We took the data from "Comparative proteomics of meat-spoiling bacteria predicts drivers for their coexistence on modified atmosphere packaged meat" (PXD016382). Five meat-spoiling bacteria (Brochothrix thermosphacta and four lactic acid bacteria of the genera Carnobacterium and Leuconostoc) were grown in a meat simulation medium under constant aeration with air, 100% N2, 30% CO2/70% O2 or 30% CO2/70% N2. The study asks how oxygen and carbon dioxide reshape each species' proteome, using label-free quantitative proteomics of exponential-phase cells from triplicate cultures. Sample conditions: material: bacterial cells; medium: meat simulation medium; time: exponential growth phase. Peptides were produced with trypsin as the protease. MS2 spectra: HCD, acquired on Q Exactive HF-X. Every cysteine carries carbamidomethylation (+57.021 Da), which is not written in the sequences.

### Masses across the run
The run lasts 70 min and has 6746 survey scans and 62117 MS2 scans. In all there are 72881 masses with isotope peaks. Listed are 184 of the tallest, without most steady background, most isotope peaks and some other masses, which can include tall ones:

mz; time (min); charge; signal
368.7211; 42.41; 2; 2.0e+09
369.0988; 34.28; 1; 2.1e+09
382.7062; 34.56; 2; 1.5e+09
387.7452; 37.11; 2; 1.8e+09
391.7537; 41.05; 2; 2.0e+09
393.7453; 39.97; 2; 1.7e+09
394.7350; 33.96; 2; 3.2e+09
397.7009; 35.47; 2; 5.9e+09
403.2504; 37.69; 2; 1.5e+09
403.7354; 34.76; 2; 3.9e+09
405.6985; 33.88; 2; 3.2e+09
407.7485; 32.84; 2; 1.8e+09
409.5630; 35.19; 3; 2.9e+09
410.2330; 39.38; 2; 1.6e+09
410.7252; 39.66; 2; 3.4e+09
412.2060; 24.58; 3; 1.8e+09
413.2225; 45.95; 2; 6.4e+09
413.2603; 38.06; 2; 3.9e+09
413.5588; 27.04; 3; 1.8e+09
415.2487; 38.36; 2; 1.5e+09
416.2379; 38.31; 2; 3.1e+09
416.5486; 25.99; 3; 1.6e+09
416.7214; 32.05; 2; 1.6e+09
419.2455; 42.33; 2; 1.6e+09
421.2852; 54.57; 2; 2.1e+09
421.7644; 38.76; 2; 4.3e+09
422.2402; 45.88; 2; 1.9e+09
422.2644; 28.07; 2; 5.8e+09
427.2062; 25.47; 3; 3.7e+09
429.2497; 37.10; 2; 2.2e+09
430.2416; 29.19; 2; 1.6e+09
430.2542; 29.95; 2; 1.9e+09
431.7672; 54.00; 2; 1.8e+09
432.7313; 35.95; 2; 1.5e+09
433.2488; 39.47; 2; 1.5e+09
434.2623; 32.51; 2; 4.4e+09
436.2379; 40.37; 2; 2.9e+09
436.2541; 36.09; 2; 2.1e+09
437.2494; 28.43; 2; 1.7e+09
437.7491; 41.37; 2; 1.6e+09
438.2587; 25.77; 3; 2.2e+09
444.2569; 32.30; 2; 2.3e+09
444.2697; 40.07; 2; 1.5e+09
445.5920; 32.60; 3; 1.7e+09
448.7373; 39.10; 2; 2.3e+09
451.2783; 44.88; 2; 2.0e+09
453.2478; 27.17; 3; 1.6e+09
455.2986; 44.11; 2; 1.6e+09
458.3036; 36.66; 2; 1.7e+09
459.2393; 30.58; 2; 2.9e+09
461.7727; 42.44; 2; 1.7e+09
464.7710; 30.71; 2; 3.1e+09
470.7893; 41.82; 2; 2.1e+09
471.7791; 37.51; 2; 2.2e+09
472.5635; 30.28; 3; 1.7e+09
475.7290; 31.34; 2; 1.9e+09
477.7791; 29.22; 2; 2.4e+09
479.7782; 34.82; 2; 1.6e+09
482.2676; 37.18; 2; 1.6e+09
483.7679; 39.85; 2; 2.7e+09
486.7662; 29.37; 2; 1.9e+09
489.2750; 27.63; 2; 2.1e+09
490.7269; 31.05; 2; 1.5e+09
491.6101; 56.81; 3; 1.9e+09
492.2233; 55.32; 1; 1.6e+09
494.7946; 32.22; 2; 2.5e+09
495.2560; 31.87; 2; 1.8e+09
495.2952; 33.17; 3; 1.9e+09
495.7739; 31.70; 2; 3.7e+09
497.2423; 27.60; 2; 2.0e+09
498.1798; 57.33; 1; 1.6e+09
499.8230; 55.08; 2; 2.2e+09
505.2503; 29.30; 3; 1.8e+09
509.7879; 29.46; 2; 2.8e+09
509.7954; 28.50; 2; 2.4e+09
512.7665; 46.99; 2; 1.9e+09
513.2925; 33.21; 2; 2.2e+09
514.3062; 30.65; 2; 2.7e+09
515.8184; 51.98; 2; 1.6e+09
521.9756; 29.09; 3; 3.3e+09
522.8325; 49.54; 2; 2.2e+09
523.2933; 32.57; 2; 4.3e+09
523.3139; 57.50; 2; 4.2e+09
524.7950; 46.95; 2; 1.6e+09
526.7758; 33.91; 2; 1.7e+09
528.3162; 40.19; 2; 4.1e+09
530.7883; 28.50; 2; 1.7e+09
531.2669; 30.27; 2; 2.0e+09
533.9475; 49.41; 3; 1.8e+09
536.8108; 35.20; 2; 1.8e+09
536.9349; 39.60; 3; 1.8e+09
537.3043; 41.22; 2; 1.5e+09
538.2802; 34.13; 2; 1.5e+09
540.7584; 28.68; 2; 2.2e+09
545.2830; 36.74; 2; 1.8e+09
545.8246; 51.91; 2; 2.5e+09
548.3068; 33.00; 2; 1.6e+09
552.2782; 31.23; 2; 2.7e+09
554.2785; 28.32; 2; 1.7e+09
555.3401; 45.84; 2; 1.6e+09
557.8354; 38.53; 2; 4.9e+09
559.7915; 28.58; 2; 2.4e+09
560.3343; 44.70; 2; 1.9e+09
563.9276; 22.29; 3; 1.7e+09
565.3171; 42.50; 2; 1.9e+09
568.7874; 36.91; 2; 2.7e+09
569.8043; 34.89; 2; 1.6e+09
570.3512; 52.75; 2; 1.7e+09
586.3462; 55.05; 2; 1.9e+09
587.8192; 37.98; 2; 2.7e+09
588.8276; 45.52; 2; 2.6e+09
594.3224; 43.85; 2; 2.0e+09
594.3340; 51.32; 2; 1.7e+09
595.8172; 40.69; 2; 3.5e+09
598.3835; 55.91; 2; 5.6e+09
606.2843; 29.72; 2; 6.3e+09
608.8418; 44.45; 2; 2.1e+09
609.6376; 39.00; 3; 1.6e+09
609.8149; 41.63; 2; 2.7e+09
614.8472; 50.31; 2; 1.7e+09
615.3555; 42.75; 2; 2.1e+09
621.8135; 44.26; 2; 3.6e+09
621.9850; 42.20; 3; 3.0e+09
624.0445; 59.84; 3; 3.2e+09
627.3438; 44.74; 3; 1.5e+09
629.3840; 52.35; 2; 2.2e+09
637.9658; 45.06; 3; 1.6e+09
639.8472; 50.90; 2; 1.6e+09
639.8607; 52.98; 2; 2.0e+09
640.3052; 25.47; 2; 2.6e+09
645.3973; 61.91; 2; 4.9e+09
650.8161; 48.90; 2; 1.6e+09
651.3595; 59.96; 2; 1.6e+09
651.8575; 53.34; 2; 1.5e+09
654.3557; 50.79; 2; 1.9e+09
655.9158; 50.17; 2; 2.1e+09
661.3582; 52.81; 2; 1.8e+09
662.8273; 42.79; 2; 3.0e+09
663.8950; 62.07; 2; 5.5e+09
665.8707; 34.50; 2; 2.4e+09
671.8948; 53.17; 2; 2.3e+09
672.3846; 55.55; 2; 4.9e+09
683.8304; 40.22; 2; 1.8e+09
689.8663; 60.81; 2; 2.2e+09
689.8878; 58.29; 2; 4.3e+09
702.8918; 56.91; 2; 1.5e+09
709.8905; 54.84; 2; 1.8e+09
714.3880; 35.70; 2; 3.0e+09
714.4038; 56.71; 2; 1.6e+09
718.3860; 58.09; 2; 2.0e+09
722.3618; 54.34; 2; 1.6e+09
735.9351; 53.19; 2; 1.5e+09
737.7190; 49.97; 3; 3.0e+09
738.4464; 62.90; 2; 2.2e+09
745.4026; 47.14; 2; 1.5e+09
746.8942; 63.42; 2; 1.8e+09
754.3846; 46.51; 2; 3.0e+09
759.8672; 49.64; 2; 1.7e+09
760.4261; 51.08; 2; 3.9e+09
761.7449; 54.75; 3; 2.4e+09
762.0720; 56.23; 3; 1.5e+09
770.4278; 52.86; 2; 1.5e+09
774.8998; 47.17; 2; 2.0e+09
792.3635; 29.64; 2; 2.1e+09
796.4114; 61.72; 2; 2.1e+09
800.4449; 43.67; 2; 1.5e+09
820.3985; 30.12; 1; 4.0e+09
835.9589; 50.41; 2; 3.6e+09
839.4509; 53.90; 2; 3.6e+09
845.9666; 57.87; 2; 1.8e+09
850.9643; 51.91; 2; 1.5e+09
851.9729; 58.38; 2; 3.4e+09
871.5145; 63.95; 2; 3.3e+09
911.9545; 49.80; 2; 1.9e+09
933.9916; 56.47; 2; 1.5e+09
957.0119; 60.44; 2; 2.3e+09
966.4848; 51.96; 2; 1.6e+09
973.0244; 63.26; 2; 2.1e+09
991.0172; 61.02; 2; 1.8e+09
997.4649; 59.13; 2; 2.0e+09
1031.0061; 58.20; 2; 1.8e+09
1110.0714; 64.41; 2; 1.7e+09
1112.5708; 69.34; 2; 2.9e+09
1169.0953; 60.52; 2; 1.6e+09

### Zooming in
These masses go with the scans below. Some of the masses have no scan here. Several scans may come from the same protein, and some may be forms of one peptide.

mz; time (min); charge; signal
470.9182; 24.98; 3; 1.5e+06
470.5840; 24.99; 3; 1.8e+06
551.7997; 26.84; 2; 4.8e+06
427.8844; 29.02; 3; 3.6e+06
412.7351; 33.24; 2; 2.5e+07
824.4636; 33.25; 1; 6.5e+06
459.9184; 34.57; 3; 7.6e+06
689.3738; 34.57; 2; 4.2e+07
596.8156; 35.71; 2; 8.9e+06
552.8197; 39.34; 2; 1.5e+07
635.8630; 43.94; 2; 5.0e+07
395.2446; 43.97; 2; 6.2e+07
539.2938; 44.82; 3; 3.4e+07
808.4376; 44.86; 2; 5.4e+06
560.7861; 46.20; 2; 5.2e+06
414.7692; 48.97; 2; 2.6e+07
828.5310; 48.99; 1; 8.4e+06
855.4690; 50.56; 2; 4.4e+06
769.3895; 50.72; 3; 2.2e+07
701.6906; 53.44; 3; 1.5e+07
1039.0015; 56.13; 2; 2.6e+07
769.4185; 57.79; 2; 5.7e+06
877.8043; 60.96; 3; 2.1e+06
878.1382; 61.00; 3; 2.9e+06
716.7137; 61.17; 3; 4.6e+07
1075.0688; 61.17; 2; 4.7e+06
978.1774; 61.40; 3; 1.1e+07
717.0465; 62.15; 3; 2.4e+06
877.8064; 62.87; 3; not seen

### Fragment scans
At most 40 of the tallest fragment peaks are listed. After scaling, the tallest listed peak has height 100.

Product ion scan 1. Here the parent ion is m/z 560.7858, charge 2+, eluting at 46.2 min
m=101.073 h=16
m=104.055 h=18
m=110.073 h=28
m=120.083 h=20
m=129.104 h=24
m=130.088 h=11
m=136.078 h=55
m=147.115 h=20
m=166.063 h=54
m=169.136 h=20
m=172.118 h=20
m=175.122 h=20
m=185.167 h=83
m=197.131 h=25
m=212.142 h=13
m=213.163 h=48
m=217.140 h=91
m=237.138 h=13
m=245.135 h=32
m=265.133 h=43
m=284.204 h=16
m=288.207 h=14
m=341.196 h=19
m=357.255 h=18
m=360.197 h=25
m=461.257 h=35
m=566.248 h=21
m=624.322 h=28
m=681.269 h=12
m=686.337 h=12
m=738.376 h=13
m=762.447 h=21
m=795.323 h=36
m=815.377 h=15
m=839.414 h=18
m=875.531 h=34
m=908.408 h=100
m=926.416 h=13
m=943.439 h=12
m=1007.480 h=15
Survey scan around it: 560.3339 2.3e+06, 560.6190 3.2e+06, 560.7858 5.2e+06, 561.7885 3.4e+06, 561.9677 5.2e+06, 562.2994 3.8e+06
Peptide call: IVLNDMMER - confident
From: Oxidoreductase (CKN69_03335, A0A7Z8G695)
Explained peaks: 104.055 = Imm-M | 175.122 = y1 | 185.167 = a2 | 213.163 = b2 | 566.248 = y4 | 681.269 = y5 | 795.323 = y6 | 908.408 = y7 | 1007.480 = y8

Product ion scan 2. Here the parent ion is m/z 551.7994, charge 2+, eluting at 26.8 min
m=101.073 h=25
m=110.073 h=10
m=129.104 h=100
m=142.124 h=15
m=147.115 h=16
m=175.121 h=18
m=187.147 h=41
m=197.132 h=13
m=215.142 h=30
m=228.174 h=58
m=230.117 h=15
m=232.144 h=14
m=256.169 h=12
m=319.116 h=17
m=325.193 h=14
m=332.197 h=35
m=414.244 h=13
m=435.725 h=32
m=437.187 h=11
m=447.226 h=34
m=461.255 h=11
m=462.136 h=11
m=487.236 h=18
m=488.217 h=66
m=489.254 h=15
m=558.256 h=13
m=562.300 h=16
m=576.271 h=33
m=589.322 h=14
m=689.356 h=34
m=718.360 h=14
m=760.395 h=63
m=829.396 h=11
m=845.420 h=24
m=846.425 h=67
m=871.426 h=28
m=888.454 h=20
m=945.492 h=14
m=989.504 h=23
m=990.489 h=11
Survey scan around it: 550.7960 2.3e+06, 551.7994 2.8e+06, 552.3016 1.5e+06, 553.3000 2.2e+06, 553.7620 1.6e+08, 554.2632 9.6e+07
Peptide call: KDVENELQK - doubtful / DGKLTTDGPAK - doubtful
The evidence is split between these peptides.
From: Uncharacterized protein (CKN69_06365, A0A2R8A2R9), if the peptide is right
Explained peaks, taking the likeliest candidate: 147.115 = y1 | 325.193 = b3-H2O | 760.395 = y6

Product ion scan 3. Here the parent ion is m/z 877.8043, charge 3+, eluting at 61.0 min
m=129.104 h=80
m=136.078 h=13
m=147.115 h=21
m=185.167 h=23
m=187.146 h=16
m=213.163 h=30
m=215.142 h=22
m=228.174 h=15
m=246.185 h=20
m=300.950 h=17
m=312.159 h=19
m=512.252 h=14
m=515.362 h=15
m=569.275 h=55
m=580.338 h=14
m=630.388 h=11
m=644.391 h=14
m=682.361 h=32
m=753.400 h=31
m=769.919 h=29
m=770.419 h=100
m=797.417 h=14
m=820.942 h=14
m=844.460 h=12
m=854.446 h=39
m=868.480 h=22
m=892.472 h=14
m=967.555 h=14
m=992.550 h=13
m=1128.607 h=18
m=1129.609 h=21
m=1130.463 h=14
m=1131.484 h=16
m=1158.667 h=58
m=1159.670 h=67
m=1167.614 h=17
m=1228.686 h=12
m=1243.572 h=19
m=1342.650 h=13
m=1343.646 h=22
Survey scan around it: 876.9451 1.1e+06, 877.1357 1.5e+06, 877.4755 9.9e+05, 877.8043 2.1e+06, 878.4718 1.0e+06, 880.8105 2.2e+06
Peptide call: LVLTTNN(+0.98)GHIAETVEALTALGYSSR - leaning / LVLTTN(+0.98)NGHIAETVEALTALGYSSR - doubtful
The site of the modification is ambiguous.
From: Holliday junction branch migration complex subunit RuvA (ruvA, A0A2R8A208)
Explained peaks, taking the likeliest candidate: 136.078 = Imm-Y | 185.167 = a2 | 213.163 = b2 | 512.252 = y4 | 569.275 = y5 | 682.361 = y6 | 753.400 = y7 | 797.417 = b15++ | 854.446 = y8 | 1167.614 = y11

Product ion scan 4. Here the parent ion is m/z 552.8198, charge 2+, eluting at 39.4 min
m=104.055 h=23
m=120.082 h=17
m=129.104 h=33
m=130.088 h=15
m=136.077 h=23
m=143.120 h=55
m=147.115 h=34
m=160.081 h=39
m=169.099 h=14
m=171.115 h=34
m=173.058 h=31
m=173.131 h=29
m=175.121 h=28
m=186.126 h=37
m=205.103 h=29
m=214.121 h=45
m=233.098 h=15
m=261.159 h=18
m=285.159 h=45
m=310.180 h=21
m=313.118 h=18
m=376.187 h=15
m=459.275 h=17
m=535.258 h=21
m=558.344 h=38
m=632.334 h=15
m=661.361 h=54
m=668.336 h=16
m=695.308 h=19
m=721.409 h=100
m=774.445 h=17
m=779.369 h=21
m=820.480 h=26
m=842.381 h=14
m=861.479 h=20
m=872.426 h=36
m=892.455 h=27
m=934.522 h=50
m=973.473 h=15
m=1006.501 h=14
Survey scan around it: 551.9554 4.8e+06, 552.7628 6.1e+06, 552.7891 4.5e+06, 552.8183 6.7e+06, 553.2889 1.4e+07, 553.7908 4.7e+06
Peptide call: IGNVVYLNGR - leaning
From: Pyocin knob domain-containing protein (RAK27_16705, A0AAW9JTW1), if the peptide is right
Explained peaks: 136.077 = Imm-Y | 143.120 = a2 | 171.115 = b2 | 175.121 = y1 | 285.159 = b3 | 459.275 = y4 | 721.409 = y6 | 820.480 = y7 | 934.522 = y8
Probably co-isolated: VNLM(+15.99)NELEK/2 at m/z 553.29, with 147.115 = y1 | 214.121 = b2 | 632.334 = y5 | 779.369 = y6 | 892.455 = y7 | 1006.501 = y8

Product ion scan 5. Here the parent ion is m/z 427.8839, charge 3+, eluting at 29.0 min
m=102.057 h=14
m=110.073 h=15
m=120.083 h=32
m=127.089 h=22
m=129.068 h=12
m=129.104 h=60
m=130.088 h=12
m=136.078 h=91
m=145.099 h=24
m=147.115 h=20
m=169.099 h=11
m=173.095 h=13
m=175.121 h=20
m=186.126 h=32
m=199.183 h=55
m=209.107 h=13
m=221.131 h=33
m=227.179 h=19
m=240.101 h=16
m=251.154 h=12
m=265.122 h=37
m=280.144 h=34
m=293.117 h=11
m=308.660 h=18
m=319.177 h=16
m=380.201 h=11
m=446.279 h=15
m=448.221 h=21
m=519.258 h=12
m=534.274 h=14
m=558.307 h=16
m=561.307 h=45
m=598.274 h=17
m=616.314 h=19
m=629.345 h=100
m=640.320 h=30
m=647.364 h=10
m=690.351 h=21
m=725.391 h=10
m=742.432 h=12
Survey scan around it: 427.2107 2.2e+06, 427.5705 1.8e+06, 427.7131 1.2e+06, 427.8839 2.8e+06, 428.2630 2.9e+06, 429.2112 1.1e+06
Peptide call: TFGNHAVYSASK - tentative
From: Oxidoreductase (CKN69_03335, A0A7Z8G695), if the peptide is right
Explained peaks: 110.073 = Imm-H | 120.083 = Imm-F | 130.088 = y1-NH3 | 136.078 = Imm-Y | 147.115 = y1 | 221.131 = a2 | 725.391 = y7

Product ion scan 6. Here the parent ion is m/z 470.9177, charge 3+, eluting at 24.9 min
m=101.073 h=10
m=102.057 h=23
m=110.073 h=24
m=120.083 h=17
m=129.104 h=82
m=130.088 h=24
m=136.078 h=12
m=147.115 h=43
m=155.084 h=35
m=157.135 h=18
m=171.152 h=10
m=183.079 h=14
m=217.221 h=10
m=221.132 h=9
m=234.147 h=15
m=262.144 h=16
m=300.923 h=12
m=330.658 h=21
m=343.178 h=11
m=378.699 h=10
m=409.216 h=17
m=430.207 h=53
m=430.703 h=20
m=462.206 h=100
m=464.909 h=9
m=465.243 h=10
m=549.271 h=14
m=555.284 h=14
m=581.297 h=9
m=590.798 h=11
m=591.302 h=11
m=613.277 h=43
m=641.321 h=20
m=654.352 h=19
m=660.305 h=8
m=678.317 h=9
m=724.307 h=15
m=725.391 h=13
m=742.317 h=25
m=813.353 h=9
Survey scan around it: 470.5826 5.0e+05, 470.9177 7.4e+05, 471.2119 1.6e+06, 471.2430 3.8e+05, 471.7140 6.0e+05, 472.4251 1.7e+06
Peptide call: KTFGNHAVYSASK as its M+1 isotope - confident
From: Oxidoreductase (CKN69_03335, A0A7Z8G695)
Explained peaks: 110.073 = Imm-H | 120.083 = Imm-F | 129.104 = y1-H2O | 130.088 = y1-NH3 | 136.078 = Imm-Y | 147.115 = y1 | 234.147 = y2 | 343.178 = b6++ | 378.699 = b7++ | 464.909 = precursor-NH3+++ | 465.243 = precursor-NH3+++ M+1 | 555.284 = y5 | 590.798 = y11++ | 591.302 = y11++ M+1 | 641.321 = y12++ | 654.352 = y6 | 725.391 = y7

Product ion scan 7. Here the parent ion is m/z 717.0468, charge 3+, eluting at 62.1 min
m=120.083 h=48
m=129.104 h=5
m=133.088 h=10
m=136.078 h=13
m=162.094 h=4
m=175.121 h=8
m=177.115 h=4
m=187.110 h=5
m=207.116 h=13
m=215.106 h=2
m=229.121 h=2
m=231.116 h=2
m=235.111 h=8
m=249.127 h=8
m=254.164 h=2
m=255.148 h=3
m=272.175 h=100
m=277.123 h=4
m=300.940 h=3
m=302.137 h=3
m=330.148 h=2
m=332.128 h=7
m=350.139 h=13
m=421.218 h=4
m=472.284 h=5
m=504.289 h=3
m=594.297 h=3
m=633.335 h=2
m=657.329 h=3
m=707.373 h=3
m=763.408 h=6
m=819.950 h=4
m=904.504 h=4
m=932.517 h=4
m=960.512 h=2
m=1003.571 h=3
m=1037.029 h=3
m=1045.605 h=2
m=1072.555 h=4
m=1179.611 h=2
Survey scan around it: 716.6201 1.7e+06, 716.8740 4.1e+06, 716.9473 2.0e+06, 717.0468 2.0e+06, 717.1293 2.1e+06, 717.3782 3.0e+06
Peptide call: EFAYIN(+0.98)DLHILEFAPVEK - leaning
From: Probable septum site-determining protein MinC (minC, A0A2R8A1P7), if the peptide is right
Explained peaks: 120.083 = Imm-F | 129.104 = y1-H2O | 136.078 = Imm-Y | 249.127 = a2 | 277.123 = b2 | 330.148 = b3-H2O | 472.284 = y4 | 657.329 = b11-NH3++ | 763.408 = y13++ | 819.950 = y14++ | 932.517 = y8 | 1045.605 = y9

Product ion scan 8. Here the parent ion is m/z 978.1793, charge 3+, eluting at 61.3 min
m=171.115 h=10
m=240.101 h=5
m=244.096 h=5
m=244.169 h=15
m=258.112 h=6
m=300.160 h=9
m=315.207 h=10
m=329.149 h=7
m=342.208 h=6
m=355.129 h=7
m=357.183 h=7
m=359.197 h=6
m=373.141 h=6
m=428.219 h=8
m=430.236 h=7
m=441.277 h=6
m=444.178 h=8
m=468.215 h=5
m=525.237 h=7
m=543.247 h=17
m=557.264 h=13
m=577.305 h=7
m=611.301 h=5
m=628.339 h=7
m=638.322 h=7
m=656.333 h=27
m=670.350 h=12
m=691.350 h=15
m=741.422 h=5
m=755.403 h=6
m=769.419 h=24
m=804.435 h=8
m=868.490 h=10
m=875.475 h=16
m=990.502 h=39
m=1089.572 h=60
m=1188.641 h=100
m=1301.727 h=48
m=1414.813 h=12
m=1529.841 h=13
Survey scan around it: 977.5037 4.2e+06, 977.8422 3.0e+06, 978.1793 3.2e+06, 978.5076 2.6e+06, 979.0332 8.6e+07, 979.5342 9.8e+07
Peptide call: no reliable match

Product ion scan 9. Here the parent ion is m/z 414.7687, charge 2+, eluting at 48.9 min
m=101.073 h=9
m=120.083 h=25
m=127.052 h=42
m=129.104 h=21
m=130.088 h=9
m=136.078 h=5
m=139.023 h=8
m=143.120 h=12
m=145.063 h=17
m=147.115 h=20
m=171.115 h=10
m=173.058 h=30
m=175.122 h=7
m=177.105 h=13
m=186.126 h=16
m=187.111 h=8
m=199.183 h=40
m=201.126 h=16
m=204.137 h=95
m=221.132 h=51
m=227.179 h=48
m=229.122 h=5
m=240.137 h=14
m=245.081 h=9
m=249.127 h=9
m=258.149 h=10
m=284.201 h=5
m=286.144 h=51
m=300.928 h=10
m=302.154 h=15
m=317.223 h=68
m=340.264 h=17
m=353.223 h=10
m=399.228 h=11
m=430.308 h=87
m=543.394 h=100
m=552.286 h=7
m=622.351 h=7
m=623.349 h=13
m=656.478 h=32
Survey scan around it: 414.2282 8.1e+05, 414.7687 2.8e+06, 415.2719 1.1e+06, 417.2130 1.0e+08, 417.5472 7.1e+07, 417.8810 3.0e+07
Peptide call: GDILLIGK - confident
From: Probable septum site-determining protein MinC (minC, A0A2R8A1P7)
Explained peaks: 129.104 = y1-H2O | 130.088 = y1-NH3 | 143.120 = int. IG-CO | 145.063 = a2 | 147.115 = y1 | 171.115 = int. IG | 173.058 = b2 | 186.126 = y2-H2O | 187.111 = y2-NH3 | 199.183 = int. IL-CO | 201.126 = int. DI-CO | 204.137 = y2 | 227.179 = int. IL | 229.122 = int. DI | 258.149 = a3 | 284.201 = int. LIG | 286.144 = b3 | 317.223 = y3 | 340.264 = int. ILL | 399.228 = b4 | 430.308 = y4 | 543.394 = y5 | 656.478 = y6

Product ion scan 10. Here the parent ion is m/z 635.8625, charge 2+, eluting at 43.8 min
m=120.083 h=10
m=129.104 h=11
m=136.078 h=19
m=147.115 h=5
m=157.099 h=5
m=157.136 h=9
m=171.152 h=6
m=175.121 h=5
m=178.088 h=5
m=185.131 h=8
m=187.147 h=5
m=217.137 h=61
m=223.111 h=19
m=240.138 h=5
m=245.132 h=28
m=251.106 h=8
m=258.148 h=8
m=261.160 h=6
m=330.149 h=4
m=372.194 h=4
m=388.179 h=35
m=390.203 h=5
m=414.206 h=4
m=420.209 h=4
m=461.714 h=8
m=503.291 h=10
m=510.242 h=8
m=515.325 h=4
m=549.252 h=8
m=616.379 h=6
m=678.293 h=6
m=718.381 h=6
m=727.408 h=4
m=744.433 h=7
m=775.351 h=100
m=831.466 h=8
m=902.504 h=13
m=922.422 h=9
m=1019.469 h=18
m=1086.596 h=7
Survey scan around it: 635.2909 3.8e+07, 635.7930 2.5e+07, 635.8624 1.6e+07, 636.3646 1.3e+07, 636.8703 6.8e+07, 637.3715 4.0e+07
Peptide call: IADNIQIIENK - fairly confident
From: Probable septum site-determining protein MinC (minC, A0A2R8A1P7)
Explained peaks: 129.104 = y1-H2O | 147.115 = y1 | 157.136 = a2 | 185.131 = b2 | 261.160 = y2 | 372.194 = y3-H2O | 390.203 = y3 | 414.206 = b4 | 503.291 = y4 | 616.379 = y5 | 727.408 = y6-NH3 | 744.433 = y6 | 1086.596 = y9
Probably co-isolated: YSPFPEEMNR/2 at m/z 635.29, with 175.121 = y1 | 251.106 = b2 | 420.209 = y3 | 549.252 = y4 | 678.293 = y5 | 775.351 = y6 | 922.422 = y7 | 1019.469 = y8

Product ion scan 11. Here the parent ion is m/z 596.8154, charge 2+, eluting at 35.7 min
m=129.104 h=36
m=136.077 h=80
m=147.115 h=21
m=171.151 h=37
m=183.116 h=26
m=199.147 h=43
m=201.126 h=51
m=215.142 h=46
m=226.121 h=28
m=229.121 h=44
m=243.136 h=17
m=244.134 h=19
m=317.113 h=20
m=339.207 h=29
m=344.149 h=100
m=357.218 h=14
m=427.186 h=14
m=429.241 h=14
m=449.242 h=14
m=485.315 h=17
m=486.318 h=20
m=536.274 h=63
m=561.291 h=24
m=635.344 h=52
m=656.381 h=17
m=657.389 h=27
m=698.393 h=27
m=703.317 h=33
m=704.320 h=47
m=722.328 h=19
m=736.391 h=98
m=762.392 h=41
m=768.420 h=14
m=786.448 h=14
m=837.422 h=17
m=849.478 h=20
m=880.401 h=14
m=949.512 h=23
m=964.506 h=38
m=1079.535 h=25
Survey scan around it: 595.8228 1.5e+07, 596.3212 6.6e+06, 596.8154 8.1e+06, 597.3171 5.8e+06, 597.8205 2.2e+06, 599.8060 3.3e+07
Peptide call: LDDLTVSSSAGK - confident
From: Holliday junction branch migration complex subunit RuvA (ruvA, A0A2R8A208)
Explained peaks: 129.104 = y1-H2O | 147.115 = y1 | 201.126 = a2 | 215.142 = int. LT | 229.121 = b2 | 344.149 = b3 | 429.241 = int. DLTV | 449.242 = y5 | 536.274 = y6 | 635.344 = y7 | 736.391 = y8 | 849.478 = y9 | 964.506 = y10 | 1079.535 = y11

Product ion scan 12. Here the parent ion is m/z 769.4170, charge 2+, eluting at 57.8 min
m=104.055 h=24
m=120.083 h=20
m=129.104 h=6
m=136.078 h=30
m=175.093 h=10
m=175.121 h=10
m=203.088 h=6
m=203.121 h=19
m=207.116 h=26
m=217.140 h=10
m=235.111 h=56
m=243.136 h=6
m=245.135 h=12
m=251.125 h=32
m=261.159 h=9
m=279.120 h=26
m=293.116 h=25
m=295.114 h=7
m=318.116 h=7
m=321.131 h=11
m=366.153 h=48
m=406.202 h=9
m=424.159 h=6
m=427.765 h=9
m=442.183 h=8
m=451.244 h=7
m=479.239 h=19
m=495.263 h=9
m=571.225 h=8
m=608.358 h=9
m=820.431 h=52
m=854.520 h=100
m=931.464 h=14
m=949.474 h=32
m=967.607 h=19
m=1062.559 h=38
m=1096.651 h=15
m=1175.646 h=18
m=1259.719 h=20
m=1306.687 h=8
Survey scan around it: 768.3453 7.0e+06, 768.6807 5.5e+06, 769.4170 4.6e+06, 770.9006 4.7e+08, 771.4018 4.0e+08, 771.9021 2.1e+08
Peptide call: FMYELPQEVIIR - fairly confident
From: Oxidoreductase (CKN69_03335, A0A7Z8G695)
Explained peaks: 104.055 = Imm-M | 120.083 = Imm-F | 136.078 = Imm-Y | 175.121 = y1 | 243.136 = int. EL | 251.125 = a2 | 279.120 = b2 | 293.116 = int. YE | 295.114 = int. MY | 406.202 = int. YEL | 424.159 = int. MYE | 427.765 = y7++ | 442.183 = b3 | 571.225 = b4 | 854.520 = y7 | 967.607 = y8 | 1096.651 = y9 | 1259.719 = y10

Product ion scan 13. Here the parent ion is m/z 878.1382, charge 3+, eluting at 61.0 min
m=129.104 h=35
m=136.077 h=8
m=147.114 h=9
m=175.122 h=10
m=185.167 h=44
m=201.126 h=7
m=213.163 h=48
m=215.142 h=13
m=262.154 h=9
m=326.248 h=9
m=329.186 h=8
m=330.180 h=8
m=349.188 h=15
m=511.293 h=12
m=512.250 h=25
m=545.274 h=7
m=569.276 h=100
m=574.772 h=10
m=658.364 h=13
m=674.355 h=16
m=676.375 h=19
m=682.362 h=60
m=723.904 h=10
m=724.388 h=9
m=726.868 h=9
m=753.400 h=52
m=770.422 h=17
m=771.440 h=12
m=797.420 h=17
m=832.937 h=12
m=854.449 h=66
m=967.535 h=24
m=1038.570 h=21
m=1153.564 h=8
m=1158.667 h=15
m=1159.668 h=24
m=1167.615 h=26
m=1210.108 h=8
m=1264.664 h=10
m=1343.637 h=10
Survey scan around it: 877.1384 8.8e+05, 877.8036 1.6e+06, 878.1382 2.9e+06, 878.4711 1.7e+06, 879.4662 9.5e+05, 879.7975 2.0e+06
Peptide call: LVLTTNN(+0.98)GHIAETVEALTALGYSSR as its M+1 isotope - leaning / LVLTTN(+0.98)NGHIAETVEALTALGYSSR as its M+1 isotope - doubtful
From: Holliday junction branch migration complex subunit RuvA (ruvA, A0A2R8A208)
Explained peaks, taking the likeliest candidate: 136.077 = Imm-Y | 175.122 = y1 | 185.167 = a2 | 201.126 = int. TV | 213.163 = b2 | 215.142 = int. LT | 262.154 = y2 | 326.248 = b3 | 349.188 = y3 | 512.250 = y4 | 569.276 = y5 | 674.355 = b13-H2O++ | 682.362 = y6 | 724.388 = b14-NH3++ | 753.400 = y7 | 797.420 = b15++ | 832.937 = b16++ | 854.449 = y8 | 967.535 = y9 | 1038.570 = y10 | 1167.615 = y11 | 1264.664 = b12

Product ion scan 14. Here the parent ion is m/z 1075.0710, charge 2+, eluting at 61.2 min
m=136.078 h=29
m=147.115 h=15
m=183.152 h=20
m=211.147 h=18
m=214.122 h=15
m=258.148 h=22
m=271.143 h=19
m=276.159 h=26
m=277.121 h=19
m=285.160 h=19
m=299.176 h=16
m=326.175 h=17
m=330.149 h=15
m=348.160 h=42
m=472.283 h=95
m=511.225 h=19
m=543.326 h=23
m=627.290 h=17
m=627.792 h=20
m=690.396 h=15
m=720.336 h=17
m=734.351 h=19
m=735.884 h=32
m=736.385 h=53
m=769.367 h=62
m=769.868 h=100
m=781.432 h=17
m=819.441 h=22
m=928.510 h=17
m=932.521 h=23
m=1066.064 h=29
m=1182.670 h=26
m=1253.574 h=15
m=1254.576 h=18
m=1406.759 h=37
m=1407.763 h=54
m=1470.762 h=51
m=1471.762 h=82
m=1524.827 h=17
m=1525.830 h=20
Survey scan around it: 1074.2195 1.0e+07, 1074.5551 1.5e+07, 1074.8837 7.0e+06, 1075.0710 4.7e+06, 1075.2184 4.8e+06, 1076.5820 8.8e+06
Peptide call: EFAYINDLHILEFAPVEK as its M+1 isotope - confident
From: Probable septum site-determining protein MinC (minC, A0A2R8A1P7)
Explained peaks: 136.078 = Imm-Y | 147.115 = y1 | 258.148 = y2-H2O | 276.159 = y2 | 277.121 = b2 | 326.175 = int. PVE | 330.149 = b3-H2O | 348.160 = b3 | 472.283 = y4 | 511.225 = b4 | 543.326 = y5 | 690.396 = y6 | 819.441 = y7 | 932.521 = y8 | 1066.064 = precursor-NH3++ | 1182.670 = y10 | 1524.827 = y13 | 1525.830 = y13 M+1

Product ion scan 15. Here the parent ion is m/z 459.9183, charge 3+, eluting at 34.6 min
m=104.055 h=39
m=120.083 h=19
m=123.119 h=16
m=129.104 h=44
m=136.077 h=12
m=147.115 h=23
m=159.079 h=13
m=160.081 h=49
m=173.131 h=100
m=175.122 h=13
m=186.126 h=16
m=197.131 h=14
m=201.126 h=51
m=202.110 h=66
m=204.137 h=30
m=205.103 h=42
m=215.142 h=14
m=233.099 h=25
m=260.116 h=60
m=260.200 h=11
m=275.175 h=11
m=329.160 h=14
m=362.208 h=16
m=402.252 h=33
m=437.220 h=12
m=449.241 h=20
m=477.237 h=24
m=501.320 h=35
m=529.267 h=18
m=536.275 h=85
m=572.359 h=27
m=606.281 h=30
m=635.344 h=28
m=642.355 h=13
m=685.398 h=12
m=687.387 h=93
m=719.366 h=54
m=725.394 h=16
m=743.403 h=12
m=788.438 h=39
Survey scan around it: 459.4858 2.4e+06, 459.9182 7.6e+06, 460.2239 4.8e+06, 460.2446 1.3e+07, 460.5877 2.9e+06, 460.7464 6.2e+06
Compared with scan 11, the neutral mass is about 185.12 Da heavier. The peaks in common include scan 11's y1, y5, y6 and y7. Moved by the same mass: scan 11's b3 to 529.267 (b5 here).
Peptide call: GKLDDLTVSSSAGK - confident
From: Holliday junction branch migration complex subunit RuvA (ruvA, A0A2R8A208)
Explained peaks: 129.104 = y1-H2O | 147.115 = y1 | 186.126 = b2 | 204.137 = y2 | 275.175 = y3 | 362.208 = y4 | 449.241 = y5 | 529.267 = b5 | 536.275 = y6 | 635.344 = y7 | 642.355 = b6 | 719.366 = y8-NH3 | 725.394 = b7-H2O | 743.403 = b7

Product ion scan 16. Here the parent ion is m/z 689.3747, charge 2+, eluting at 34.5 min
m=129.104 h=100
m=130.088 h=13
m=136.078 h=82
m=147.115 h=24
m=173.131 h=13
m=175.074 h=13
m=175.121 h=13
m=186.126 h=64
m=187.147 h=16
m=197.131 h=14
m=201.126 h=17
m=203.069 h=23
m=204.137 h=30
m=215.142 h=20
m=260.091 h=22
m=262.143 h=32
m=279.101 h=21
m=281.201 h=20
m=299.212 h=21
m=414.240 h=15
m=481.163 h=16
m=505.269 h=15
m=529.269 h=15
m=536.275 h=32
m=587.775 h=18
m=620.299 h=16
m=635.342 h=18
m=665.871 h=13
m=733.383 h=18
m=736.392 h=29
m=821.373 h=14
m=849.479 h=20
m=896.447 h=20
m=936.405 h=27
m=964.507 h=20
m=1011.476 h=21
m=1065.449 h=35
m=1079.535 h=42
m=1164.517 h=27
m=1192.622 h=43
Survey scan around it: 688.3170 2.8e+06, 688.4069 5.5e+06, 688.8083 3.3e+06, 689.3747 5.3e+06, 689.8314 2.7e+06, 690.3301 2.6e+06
The same neutral mass as scan 15, at another charge and at about the same time. Recurring here: scan 15's b2, b5, y1, y2, y6 and y7.
Peptide call: GKLDDLTVSSSAGK - confident
From: Holliday junction branch migration complex subunit RuvA (ruvA, A0A2R8A208)
Explained peaks: 129.104 = y1-H2O | 130.088 = y1-NH3 | 147.115 = y1 | 186.126 = b2 | 204.137 = y2 | 281.201 = b3-H2O | 299.212 = b3 | 414.240 = b4 | 529.269 = b5 | 536.275 = y6 | 635.342 = y7 | 736.392 = y8 | 849.479 = y9 | 964.507 = y10 | 1079.535 = y11 | 1192.622 = y12
Probably co-isolated: ITVEDSDSEVER/2 at m/z 689.83, with 175.121 = y1 | 215.142 = b2 | 821.373 = y7 | 936.405 = y8 | 1065.449 = y9 | 1164.517 = y10

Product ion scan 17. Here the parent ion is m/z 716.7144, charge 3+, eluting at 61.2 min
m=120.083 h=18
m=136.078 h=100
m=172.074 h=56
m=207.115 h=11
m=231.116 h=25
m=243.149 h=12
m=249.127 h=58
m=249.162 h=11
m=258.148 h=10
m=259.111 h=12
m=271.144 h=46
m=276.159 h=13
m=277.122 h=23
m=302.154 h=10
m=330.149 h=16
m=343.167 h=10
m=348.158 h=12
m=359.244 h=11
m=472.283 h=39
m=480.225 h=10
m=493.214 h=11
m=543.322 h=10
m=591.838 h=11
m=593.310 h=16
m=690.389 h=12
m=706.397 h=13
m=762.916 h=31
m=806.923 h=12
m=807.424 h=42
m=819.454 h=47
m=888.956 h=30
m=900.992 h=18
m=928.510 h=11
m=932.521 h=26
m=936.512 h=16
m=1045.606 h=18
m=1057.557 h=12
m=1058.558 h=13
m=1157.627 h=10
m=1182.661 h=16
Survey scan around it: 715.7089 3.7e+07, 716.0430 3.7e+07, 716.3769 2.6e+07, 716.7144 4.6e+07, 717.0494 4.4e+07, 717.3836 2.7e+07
Peptide call: EFAYINDLHILEFAPVEK - confident
From: Probable septum site-determining protein MinC (minC, A0A2R8A1P7)
Explained peaks: 120.083 = Imm-F | 136.078 = Imm-Y | 249.127 = a2 | 258.148 = y2-H2O | 259.111 = b2-H2O | 276.159 = y2 | 277.122 = b2 | 330.149 = b3-H2O | 343.167 = int. IND | 348.158 = b3 | 472.283 = y4 | 480.225 = int. NDLH | 493.214 = b4-H2O | 543.322 = y5 | 591.838 = y10++ | 690.389 = y6 | 762.916 = y13++ | 819.454 = y14++ | 900.992 = y15++ | 932.521 = y8 | 936.512 = y16++ | 1045.606 = y9 | 1182.661 = y10
Probably co-isolated: GNVVYPDMLVEHFGLDALR/3 at m/z 715.71, with 172.074 = b2 | 271.144 = b3 | 359.244 = y3 | 928.510 = y8 | 1057.557 = y9

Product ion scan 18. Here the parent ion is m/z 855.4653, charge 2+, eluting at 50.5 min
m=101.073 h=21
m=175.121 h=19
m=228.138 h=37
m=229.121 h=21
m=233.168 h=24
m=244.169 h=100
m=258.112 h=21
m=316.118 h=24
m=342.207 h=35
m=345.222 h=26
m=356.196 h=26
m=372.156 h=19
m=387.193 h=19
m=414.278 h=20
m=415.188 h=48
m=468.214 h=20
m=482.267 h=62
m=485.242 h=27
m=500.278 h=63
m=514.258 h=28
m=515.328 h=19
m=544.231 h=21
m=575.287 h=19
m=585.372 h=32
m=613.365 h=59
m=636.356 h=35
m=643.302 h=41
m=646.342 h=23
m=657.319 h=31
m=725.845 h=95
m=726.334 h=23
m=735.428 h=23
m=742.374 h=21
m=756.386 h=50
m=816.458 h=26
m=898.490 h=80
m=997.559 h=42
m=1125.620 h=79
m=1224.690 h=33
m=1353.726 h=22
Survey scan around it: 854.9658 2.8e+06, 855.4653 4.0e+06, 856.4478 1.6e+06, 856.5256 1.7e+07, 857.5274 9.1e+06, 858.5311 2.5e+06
Peptide call: LNQEVQVYVYQAVR as its M+1 isotope - confident
From: Holliday junction branch migration complex subunit RuvA (ruvA, A0A2R8A208)
Explained peaks: 101.073 = Imm-Q | 175.121 = y1 | 228.138 = b2 | 356.196 = b3 | 372.156 = int. NQE | 468.214 = b4-NH3 | 485.242 = b4 | 636.356 = y5 | 735.428 = y6 | 898.490 = y7 | 997.559 = y8 | 1125.620 = y9 | 1224.690 = y10 | 1353.726 = y11

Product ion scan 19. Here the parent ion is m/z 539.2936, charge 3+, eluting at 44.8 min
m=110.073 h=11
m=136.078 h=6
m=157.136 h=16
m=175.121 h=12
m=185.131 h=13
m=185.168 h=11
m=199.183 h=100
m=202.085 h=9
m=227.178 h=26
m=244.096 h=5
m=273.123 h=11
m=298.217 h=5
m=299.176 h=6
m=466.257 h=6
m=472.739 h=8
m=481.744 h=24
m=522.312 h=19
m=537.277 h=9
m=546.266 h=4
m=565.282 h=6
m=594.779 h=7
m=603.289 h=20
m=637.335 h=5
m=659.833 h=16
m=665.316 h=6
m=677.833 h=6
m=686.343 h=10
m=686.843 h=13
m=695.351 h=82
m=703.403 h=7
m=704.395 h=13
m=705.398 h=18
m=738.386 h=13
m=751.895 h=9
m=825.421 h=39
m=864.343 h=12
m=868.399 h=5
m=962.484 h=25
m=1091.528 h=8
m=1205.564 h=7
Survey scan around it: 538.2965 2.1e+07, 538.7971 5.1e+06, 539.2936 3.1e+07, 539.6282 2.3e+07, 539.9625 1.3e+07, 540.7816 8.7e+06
Peptide call: LIALNEHSTDAYLR - confident
From: Holliday junction branch migration complex subunit RuvA (ruvA, A0A2R8A208)
Explained peaks: 110.073 = Imm-H | 136.078 = Imm-Y | 157.136 = int. IA-CO | 175.121 = y1 | 185.131 = int. IA | 199.183 = a2 | 227.178 = b2 | 244.096 = int. NE | 298.217 = b3 | 299.176 = int. ALN | 472.739 = y8-H2O++ | 481.744 = y8++ | 522.312 = y4 | 546.266 = y9++ | 594.779 = y10-NH3++ | 603.289 = y10++ | 637.335 = y5 | 659.833 = y11++ | 686.343 = y12-H2O++ | 686.843 = y12-NH3++ | 695.351 = y12++ | 738.386 = y6 | 751.895 = y13++ | 825.421 = y7 | 962.484 = y8 | 1091.528 = y9 | 1205.564 = y10

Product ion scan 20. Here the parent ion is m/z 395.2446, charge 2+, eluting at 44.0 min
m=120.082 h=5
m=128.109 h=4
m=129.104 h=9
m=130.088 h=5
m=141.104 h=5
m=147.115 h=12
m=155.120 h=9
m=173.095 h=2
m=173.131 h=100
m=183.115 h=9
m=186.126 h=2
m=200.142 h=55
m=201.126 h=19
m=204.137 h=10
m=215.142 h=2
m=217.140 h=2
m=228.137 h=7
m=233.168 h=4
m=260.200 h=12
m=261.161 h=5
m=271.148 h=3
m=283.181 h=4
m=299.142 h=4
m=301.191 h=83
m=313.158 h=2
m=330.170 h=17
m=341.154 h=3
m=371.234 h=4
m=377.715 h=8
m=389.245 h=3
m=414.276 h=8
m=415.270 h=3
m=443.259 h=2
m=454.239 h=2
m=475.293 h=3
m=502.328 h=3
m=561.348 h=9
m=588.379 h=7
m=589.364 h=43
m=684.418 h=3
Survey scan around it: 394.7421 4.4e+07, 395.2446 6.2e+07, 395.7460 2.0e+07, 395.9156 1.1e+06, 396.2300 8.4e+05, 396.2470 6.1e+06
Peptide call: SISLEIK - confident
From: Probable septum site-determining protein MinC (minC, A0A2R8A1P7)
Explained peaks: 129.104 = y1-H2O | 130.088 = y1-NH3 | 147.115 = y1 | 173.131 = a2 | 183.115 = b2-H2O | 201.126 = b2 | 260.200 = y2 | 330.170 = int. SLE | 371.234 = y3-H2O | 389.245 = y3 | 443.259 = int. ISLE | 502.328 = y4 | 589.364 = y5

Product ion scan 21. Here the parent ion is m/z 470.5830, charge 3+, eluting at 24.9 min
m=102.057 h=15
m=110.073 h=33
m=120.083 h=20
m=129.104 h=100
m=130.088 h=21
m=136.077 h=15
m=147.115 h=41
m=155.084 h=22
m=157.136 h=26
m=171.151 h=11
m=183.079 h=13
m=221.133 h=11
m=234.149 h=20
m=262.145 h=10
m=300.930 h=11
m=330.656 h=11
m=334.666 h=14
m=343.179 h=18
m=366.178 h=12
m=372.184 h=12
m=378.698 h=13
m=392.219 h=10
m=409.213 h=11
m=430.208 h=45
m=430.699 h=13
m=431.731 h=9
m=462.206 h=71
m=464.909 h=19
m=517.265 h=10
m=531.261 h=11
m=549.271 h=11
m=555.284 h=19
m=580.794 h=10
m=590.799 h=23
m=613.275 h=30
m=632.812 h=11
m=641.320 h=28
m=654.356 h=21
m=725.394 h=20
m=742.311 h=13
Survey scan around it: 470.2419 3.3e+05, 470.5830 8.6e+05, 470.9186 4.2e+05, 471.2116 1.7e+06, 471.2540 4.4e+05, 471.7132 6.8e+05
Peptide call: KTFGNHAVYSASK - confident
From: Oxidoreductase (CKN69_03335, A0A7Z8G695)
Explained peaks: 110.073 = Imm-H | 120.083 = Imm-F | 129.104 = y1-H2O | 130.088 = y1-NH3 | 136.077 = Imm-Y | 147.115 = y1 | 234.149 = y2 | 334.666 = b6-NH3++ | 343.179 = b6++ | 378.698 = b7++ | 392.219 = y4 | 431.731 = y8++ | 464.909 = precursor-NH3+++ | 517.265 = y10++ | 531.261 = b5-NH3 | 555.284 = y5 | 590.799 = y11++ | 632.812 = y12-NH3++ | 641.320 = y12++ | 654.356 = y6 | 725.394 = y7

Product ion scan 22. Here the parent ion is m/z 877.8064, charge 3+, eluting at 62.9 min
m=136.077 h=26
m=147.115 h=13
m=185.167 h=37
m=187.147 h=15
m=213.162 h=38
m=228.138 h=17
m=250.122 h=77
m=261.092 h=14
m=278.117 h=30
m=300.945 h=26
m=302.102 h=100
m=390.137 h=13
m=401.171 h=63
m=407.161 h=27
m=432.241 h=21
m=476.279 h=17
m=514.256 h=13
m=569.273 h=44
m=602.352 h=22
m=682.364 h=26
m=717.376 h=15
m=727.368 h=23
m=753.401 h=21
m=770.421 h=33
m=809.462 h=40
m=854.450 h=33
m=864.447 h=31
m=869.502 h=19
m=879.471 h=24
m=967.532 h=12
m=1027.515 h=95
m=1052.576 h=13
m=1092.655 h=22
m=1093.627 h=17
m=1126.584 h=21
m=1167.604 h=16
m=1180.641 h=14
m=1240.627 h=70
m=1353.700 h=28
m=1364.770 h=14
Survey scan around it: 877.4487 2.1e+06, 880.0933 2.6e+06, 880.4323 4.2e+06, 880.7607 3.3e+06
Peptide call: LVLTTNN(+0.98)GHIAETVEALTALGYSSR - leaning / LVLTTN(+0.98)NGHIAETVEALTALGYSSR - doubtful / LVLTTNNGHIAETVEALTALGYSSR as its M+1 isotope - doubtful
From: Holliday junction branch migration complex subunit RuvA (ruvA, A0A2R8A208)
Explained peaks, taking the likeliest candidate: 136.077 = Imm-Y | 185.167 = a2 | 213.162 = b2 | 569.273 = y5 | 682.364 = y6 | 753.401 = y7 | 854.450 = y8 | 967.532 = y9 | 1167.604 = y11

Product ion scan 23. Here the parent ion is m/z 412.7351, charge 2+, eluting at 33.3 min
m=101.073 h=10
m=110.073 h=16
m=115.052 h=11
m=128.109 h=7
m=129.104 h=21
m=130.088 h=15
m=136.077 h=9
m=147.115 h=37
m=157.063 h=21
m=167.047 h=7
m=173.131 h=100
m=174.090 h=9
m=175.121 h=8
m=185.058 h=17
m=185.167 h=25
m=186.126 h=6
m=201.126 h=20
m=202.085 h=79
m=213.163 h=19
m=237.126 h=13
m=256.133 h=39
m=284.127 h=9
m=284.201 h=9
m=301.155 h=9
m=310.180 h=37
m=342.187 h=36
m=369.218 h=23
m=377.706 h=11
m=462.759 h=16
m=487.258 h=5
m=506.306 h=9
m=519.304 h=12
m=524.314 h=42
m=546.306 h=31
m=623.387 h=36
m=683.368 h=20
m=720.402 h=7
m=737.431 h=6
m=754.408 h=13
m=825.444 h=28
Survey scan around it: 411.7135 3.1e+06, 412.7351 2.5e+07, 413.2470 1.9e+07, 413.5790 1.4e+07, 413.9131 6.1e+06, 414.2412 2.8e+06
Peptide call: SNVLTYK - confident
From: Probable septum site-determining protein MinC (minC, A0A2R8A1P7)
Explained peaks: 129.104 = y1-H2O | 130.088 = y1-NH3 | 136.077 = Imm-Y | 147.115 = y1 | 174.090 = a2 | 185.058 = b2-NH3 | 185.167 = int. VL-CO | 202.085 = b2 | 213.163 = int. VL | 284.127 = b3-NH3 | 301.155 = b3 | 310.180 = y2 | 369.218 = y6++ | 506.306 = y4-H2O | 524.314 = y4 | 623.387 = y5 | 720.402 = y6-NH3 | 737.431 = y6
Probably co-isolated: TVLVAAHGNSLR/3 at m/z 413.24, with 175.121 = y1 | 201.126 = b2 | 546.306 = y5 | 683.368 = y6 | 754.408 = y7 | 825.444 = y8

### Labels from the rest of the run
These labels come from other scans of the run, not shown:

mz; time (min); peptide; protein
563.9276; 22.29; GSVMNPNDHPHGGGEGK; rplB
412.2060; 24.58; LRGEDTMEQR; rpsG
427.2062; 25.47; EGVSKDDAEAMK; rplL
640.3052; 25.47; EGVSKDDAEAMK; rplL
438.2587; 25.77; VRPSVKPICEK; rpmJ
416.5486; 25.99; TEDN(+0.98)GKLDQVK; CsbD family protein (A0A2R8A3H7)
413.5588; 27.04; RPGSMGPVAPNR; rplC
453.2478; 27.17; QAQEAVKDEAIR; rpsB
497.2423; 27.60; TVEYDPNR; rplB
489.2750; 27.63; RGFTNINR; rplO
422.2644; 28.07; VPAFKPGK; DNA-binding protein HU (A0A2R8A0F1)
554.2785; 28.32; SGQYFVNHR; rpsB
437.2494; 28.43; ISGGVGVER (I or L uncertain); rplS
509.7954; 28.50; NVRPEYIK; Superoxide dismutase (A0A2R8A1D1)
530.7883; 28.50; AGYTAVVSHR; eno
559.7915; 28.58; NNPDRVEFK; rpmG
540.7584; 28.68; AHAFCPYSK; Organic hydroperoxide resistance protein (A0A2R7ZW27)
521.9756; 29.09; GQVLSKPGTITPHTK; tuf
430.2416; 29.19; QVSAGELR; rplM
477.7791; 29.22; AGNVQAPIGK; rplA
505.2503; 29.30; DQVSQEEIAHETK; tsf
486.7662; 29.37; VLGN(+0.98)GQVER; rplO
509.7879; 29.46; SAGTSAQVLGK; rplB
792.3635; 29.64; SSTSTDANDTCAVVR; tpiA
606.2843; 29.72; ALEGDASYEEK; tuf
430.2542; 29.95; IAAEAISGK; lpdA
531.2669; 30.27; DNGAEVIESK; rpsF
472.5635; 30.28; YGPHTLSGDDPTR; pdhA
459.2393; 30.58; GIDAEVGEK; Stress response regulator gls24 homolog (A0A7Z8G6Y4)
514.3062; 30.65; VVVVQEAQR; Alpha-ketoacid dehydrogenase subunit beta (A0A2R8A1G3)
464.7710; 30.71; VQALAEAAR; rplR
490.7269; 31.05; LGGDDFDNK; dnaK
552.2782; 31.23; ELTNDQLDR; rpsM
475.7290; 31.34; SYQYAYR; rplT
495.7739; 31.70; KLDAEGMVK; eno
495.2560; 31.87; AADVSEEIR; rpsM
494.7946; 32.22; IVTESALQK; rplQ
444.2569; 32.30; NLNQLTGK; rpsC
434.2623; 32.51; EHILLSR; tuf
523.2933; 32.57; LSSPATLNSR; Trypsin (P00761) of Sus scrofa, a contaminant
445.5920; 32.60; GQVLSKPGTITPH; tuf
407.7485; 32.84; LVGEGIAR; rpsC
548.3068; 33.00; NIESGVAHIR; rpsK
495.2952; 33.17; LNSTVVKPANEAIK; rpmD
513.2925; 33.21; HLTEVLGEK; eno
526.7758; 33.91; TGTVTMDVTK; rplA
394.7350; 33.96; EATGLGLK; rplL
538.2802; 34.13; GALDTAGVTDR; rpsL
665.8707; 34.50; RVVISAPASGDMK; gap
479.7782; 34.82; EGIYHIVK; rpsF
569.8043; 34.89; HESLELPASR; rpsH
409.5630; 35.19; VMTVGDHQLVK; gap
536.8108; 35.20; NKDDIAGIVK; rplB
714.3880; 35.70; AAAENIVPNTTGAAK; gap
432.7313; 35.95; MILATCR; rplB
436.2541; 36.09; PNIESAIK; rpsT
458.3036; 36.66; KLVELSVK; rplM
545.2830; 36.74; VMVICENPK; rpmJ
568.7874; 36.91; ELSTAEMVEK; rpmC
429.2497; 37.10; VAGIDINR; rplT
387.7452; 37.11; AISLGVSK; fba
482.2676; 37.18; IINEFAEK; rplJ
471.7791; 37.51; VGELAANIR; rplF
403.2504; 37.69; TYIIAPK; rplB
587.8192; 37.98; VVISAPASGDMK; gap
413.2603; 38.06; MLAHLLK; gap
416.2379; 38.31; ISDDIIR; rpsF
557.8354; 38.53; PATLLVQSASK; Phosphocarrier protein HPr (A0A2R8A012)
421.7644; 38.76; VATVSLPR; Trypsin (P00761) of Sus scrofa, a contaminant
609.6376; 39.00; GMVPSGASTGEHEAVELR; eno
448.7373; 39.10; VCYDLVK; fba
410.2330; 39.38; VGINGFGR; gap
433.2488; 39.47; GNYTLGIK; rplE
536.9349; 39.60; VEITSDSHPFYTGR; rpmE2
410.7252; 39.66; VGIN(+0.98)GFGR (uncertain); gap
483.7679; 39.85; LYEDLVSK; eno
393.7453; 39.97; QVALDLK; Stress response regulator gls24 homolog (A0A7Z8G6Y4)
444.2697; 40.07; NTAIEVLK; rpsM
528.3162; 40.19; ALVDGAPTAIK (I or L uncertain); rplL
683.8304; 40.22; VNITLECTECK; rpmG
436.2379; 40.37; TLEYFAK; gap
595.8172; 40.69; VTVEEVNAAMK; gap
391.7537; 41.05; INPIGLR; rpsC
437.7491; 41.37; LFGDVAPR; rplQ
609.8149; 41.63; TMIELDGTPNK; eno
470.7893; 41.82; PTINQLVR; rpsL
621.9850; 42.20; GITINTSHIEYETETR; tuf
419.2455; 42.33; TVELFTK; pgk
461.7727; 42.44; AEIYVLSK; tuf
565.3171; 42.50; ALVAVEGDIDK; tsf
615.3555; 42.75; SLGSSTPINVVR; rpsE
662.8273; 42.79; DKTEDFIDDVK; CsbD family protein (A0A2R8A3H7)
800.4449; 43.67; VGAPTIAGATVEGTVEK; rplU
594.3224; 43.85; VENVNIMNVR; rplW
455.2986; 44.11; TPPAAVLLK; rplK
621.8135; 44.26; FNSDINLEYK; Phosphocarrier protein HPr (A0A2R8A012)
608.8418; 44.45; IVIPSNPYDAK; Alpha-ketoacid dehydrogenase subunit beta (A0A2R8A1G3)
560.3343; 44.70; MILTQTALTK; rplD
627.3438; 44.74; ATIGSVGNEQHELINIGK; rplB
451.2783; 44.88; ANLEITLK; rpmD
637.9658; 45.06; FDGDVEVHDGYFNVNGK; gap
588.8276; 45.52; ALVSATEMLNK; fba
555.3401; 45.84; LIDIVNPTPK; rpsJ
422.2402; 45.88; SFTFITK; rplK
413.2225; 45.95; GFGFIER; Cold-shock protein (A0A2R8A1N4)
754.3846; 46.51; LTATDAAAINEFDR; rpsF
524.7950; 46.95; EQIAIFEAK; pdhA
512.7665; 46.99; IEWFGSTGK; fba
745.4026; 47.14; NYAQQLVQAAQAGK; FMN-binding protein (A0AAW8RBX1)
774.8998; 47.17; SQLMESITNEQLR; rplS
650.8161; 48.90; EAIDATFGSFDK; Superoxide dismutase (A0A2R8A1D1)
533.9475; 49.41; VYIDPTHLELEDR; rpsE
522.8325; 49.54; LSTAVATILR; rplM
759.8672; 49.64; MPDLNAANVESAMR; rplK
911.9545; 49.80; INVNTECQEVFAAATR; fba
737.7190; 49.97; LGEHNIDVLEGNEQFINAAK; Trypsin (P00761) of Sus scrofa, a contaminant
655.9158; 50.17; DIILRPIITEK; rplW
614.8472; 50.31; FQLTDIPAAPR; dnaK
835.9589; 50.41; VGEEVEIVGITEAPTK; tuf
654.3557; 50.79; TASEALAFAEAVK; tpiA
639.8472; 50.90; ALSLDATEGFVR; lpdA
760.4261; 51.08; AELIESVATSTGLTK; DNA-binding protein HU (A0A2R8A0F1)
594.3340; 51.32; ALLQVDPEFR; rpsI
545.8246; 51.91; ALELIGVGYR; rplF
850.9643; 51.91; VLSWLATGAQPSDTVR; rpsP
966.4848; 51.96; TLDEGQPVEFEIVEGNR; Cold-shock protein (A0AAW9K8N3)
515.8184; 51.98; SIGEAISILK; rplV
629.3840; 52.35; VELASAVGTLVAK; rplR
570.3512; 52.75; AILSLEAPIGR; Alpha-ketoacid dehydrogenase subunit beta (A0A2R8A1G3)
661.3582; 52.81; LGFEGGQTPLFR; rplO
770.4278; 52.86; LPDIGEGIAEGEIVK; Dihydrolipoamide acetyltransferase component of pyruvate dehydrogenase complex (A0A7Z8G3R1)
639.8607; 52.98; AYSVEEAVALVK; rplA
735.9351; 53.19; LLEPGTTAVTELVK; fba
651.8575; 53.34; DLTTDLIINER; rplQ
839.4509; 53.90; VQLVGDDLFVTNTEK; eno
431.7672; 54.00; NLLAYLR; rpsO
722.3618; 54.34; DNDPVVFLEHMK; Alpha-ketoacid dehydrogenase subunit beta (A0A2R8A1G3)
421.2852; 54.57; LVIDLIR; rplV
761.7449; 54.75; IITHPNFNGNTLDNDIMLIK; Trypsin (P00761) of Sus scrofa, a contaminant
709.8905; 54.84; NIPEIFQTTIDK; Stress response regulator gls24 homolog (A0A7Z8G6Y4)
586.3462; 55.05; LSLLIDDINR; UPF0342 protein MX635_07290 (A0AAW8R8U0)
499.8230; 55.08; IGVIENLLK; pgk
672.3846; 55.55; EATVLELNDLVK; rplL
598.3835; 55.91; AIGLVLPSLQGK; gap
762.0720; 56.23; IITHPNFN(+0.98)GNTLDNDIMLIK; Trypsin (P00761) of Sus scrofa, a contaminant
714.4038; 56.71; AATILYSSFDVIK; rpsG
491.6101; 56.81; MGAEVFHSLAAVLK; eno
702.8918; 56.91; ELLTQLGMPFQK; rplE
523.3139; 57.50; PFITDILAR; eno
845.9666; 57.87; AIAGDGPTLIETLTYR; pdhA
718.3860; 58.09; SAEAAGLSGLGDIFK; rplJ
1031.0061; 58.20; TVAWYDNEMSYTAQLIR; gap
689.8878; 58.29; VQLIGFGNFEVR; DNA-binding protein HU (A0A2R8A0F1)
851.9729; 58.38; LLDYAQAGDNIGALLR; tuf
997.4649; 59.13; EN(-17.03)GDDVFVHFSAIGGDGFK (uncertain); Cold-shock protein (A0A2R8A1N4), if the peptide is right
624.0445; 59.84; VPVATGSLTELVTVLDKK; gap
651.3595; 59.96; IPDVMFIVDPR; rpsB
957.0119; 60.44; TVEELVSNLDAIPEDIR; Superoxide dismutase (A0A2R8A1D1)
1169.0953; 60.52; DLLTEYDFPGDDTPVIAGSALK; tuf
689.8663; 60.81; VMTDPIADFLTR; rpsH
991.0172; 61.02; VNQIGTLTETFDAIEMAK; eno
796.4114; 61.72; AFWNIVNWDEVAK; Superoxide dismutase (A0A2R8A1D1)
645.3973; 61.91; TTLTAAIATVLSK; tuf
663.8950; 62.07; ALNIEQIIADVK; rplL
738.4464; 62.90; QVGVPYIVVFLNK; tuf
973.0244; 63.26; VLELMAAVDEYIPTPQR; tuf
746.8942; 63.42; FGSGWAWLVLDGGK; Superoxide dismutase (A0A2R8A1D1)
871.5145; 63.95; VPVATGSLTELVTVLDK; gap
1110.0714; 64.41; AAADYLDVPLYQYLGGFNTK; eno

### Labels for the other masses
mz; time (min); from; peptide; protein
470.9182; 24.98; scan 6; KTFGNHAVYSASK as its M+1 isotope; Oxidoreductase (A0A7Z8G695)
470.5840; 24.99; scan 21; KTFGNHAVYSASK; Oxidoreductase (A0A7Z8G695)
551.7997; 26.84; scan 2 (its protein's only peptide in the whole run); KDVENELQK (only a guess); Uncharacterized protein (A0A2R8A2R9), if the peptide is right (rests on one peptide)
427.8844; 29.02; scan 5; TFGNHAVYSASK (uncertain); Oxidoreductase (A0A7Z8G695), if the peptide is right
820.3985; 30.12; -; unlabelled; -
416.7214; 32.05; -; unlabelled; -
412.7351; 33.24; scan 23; SNVLTYK; minC
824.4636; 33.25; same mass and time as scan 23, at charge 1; SNVLTYK; minC
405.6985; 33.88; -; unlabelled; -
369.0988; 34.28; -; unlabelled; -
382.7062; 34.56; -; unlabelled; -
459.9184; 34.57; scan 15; GKLDDLTVSSSAGK; ruvA
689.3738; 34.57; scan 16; GKLDDLTVSSSAGK; ruvA
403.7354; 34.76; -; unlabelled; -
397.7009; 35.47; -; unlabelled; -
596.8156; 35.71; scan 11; LDDLTVSSSAGK; ruvA
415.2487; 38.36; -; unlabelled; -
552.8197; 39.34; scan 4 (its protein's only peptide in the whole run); IGNVVYLNGR (uncertain); Pyocin knob domain-containing protein (A0AAW9JTW1), if the peptide is right (rests on one peptide)
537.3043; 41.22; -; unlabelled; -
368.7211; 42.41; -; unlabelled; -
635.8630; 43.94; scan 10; IADNIQIIENK; minC
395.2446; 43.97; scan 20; SISLEIK; minC
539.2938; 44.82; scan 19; LIALNEHSTDAYLR; ruvA
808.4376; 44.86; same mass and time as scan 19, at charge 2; LIALNEHSTDAYLR; ruvA
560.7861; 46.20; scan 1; IVLNDMMER; Oxidoreductase (A0A7Z8G695)
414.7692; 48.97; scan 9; GDILLIGK; minC
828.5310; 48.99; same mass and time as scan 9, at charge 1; GDILLIGK; minC
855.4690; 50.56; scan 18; LNQEVQVYVYQAVR as its M+1 isotope; ruvA
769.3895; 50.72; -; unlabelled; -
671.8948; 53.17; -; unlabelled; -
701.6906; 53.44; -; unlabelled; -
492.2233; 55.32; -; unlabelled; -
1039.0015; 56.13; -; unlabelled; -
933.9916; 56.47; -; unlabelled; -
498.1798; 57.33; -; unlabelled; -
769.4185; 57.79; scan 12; FMYELPQEVIIR; Oxidoreductase (A0A7Z8G695)
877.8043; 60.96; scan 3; LVLTTNN(+0.98)GHIAETVEALTALGYSSR (site uncertain); ruvA
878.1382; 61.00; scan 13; LVLTTNN(+0.98)GHIAETVEALTALGYSSR as its M+1 isotope (uncertain); ruvA
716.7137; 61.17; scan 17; EFAYINDLHILEFAPVEK; minC
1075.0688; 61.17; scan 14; EFAYINDLHILEFAPVEK as its M+1 isotope; minC
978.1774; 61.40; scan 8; unlabelled; -
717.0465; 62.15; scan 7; EFAYIN(+0.98)DLHILEFAPVEK (uncertain); minC, if the peptide is right
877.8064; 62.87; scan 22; LVLTTNN(+0.98)GHIAETVEALTALGYSSR (modification uncertain); ruvA
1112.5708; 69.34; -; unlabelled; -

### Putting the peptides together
- Scans 1, 6, 12 and 21: 3 peptides of Oxidoreductase (CKN69_03335, A0A7Z8G695). These scans cover residues 114-122, 137-149 and 218-229 of its 240 residues. Scan 5 may belong here too.
- Scans 3, 11, 13, 15, 16, 18, 19 and 22: 5 peptides of Holliday junction branch migration complex subunit RuvA (ruvA, A0A2R8A208). These scans cover residues 40-53, 129-142, 149-173 and 182-195 of its 204 residues.
- Scans 9, 10, 14, 17, 20 and 23: 5 peptides of Probable septum site-determining protein MinC (minC, A0A2R8A1P7). These scans cover residues 51-57, 88-94, 122-129, 176-186 and 197-214 of its 230 residues. Scan 7 may belong here too.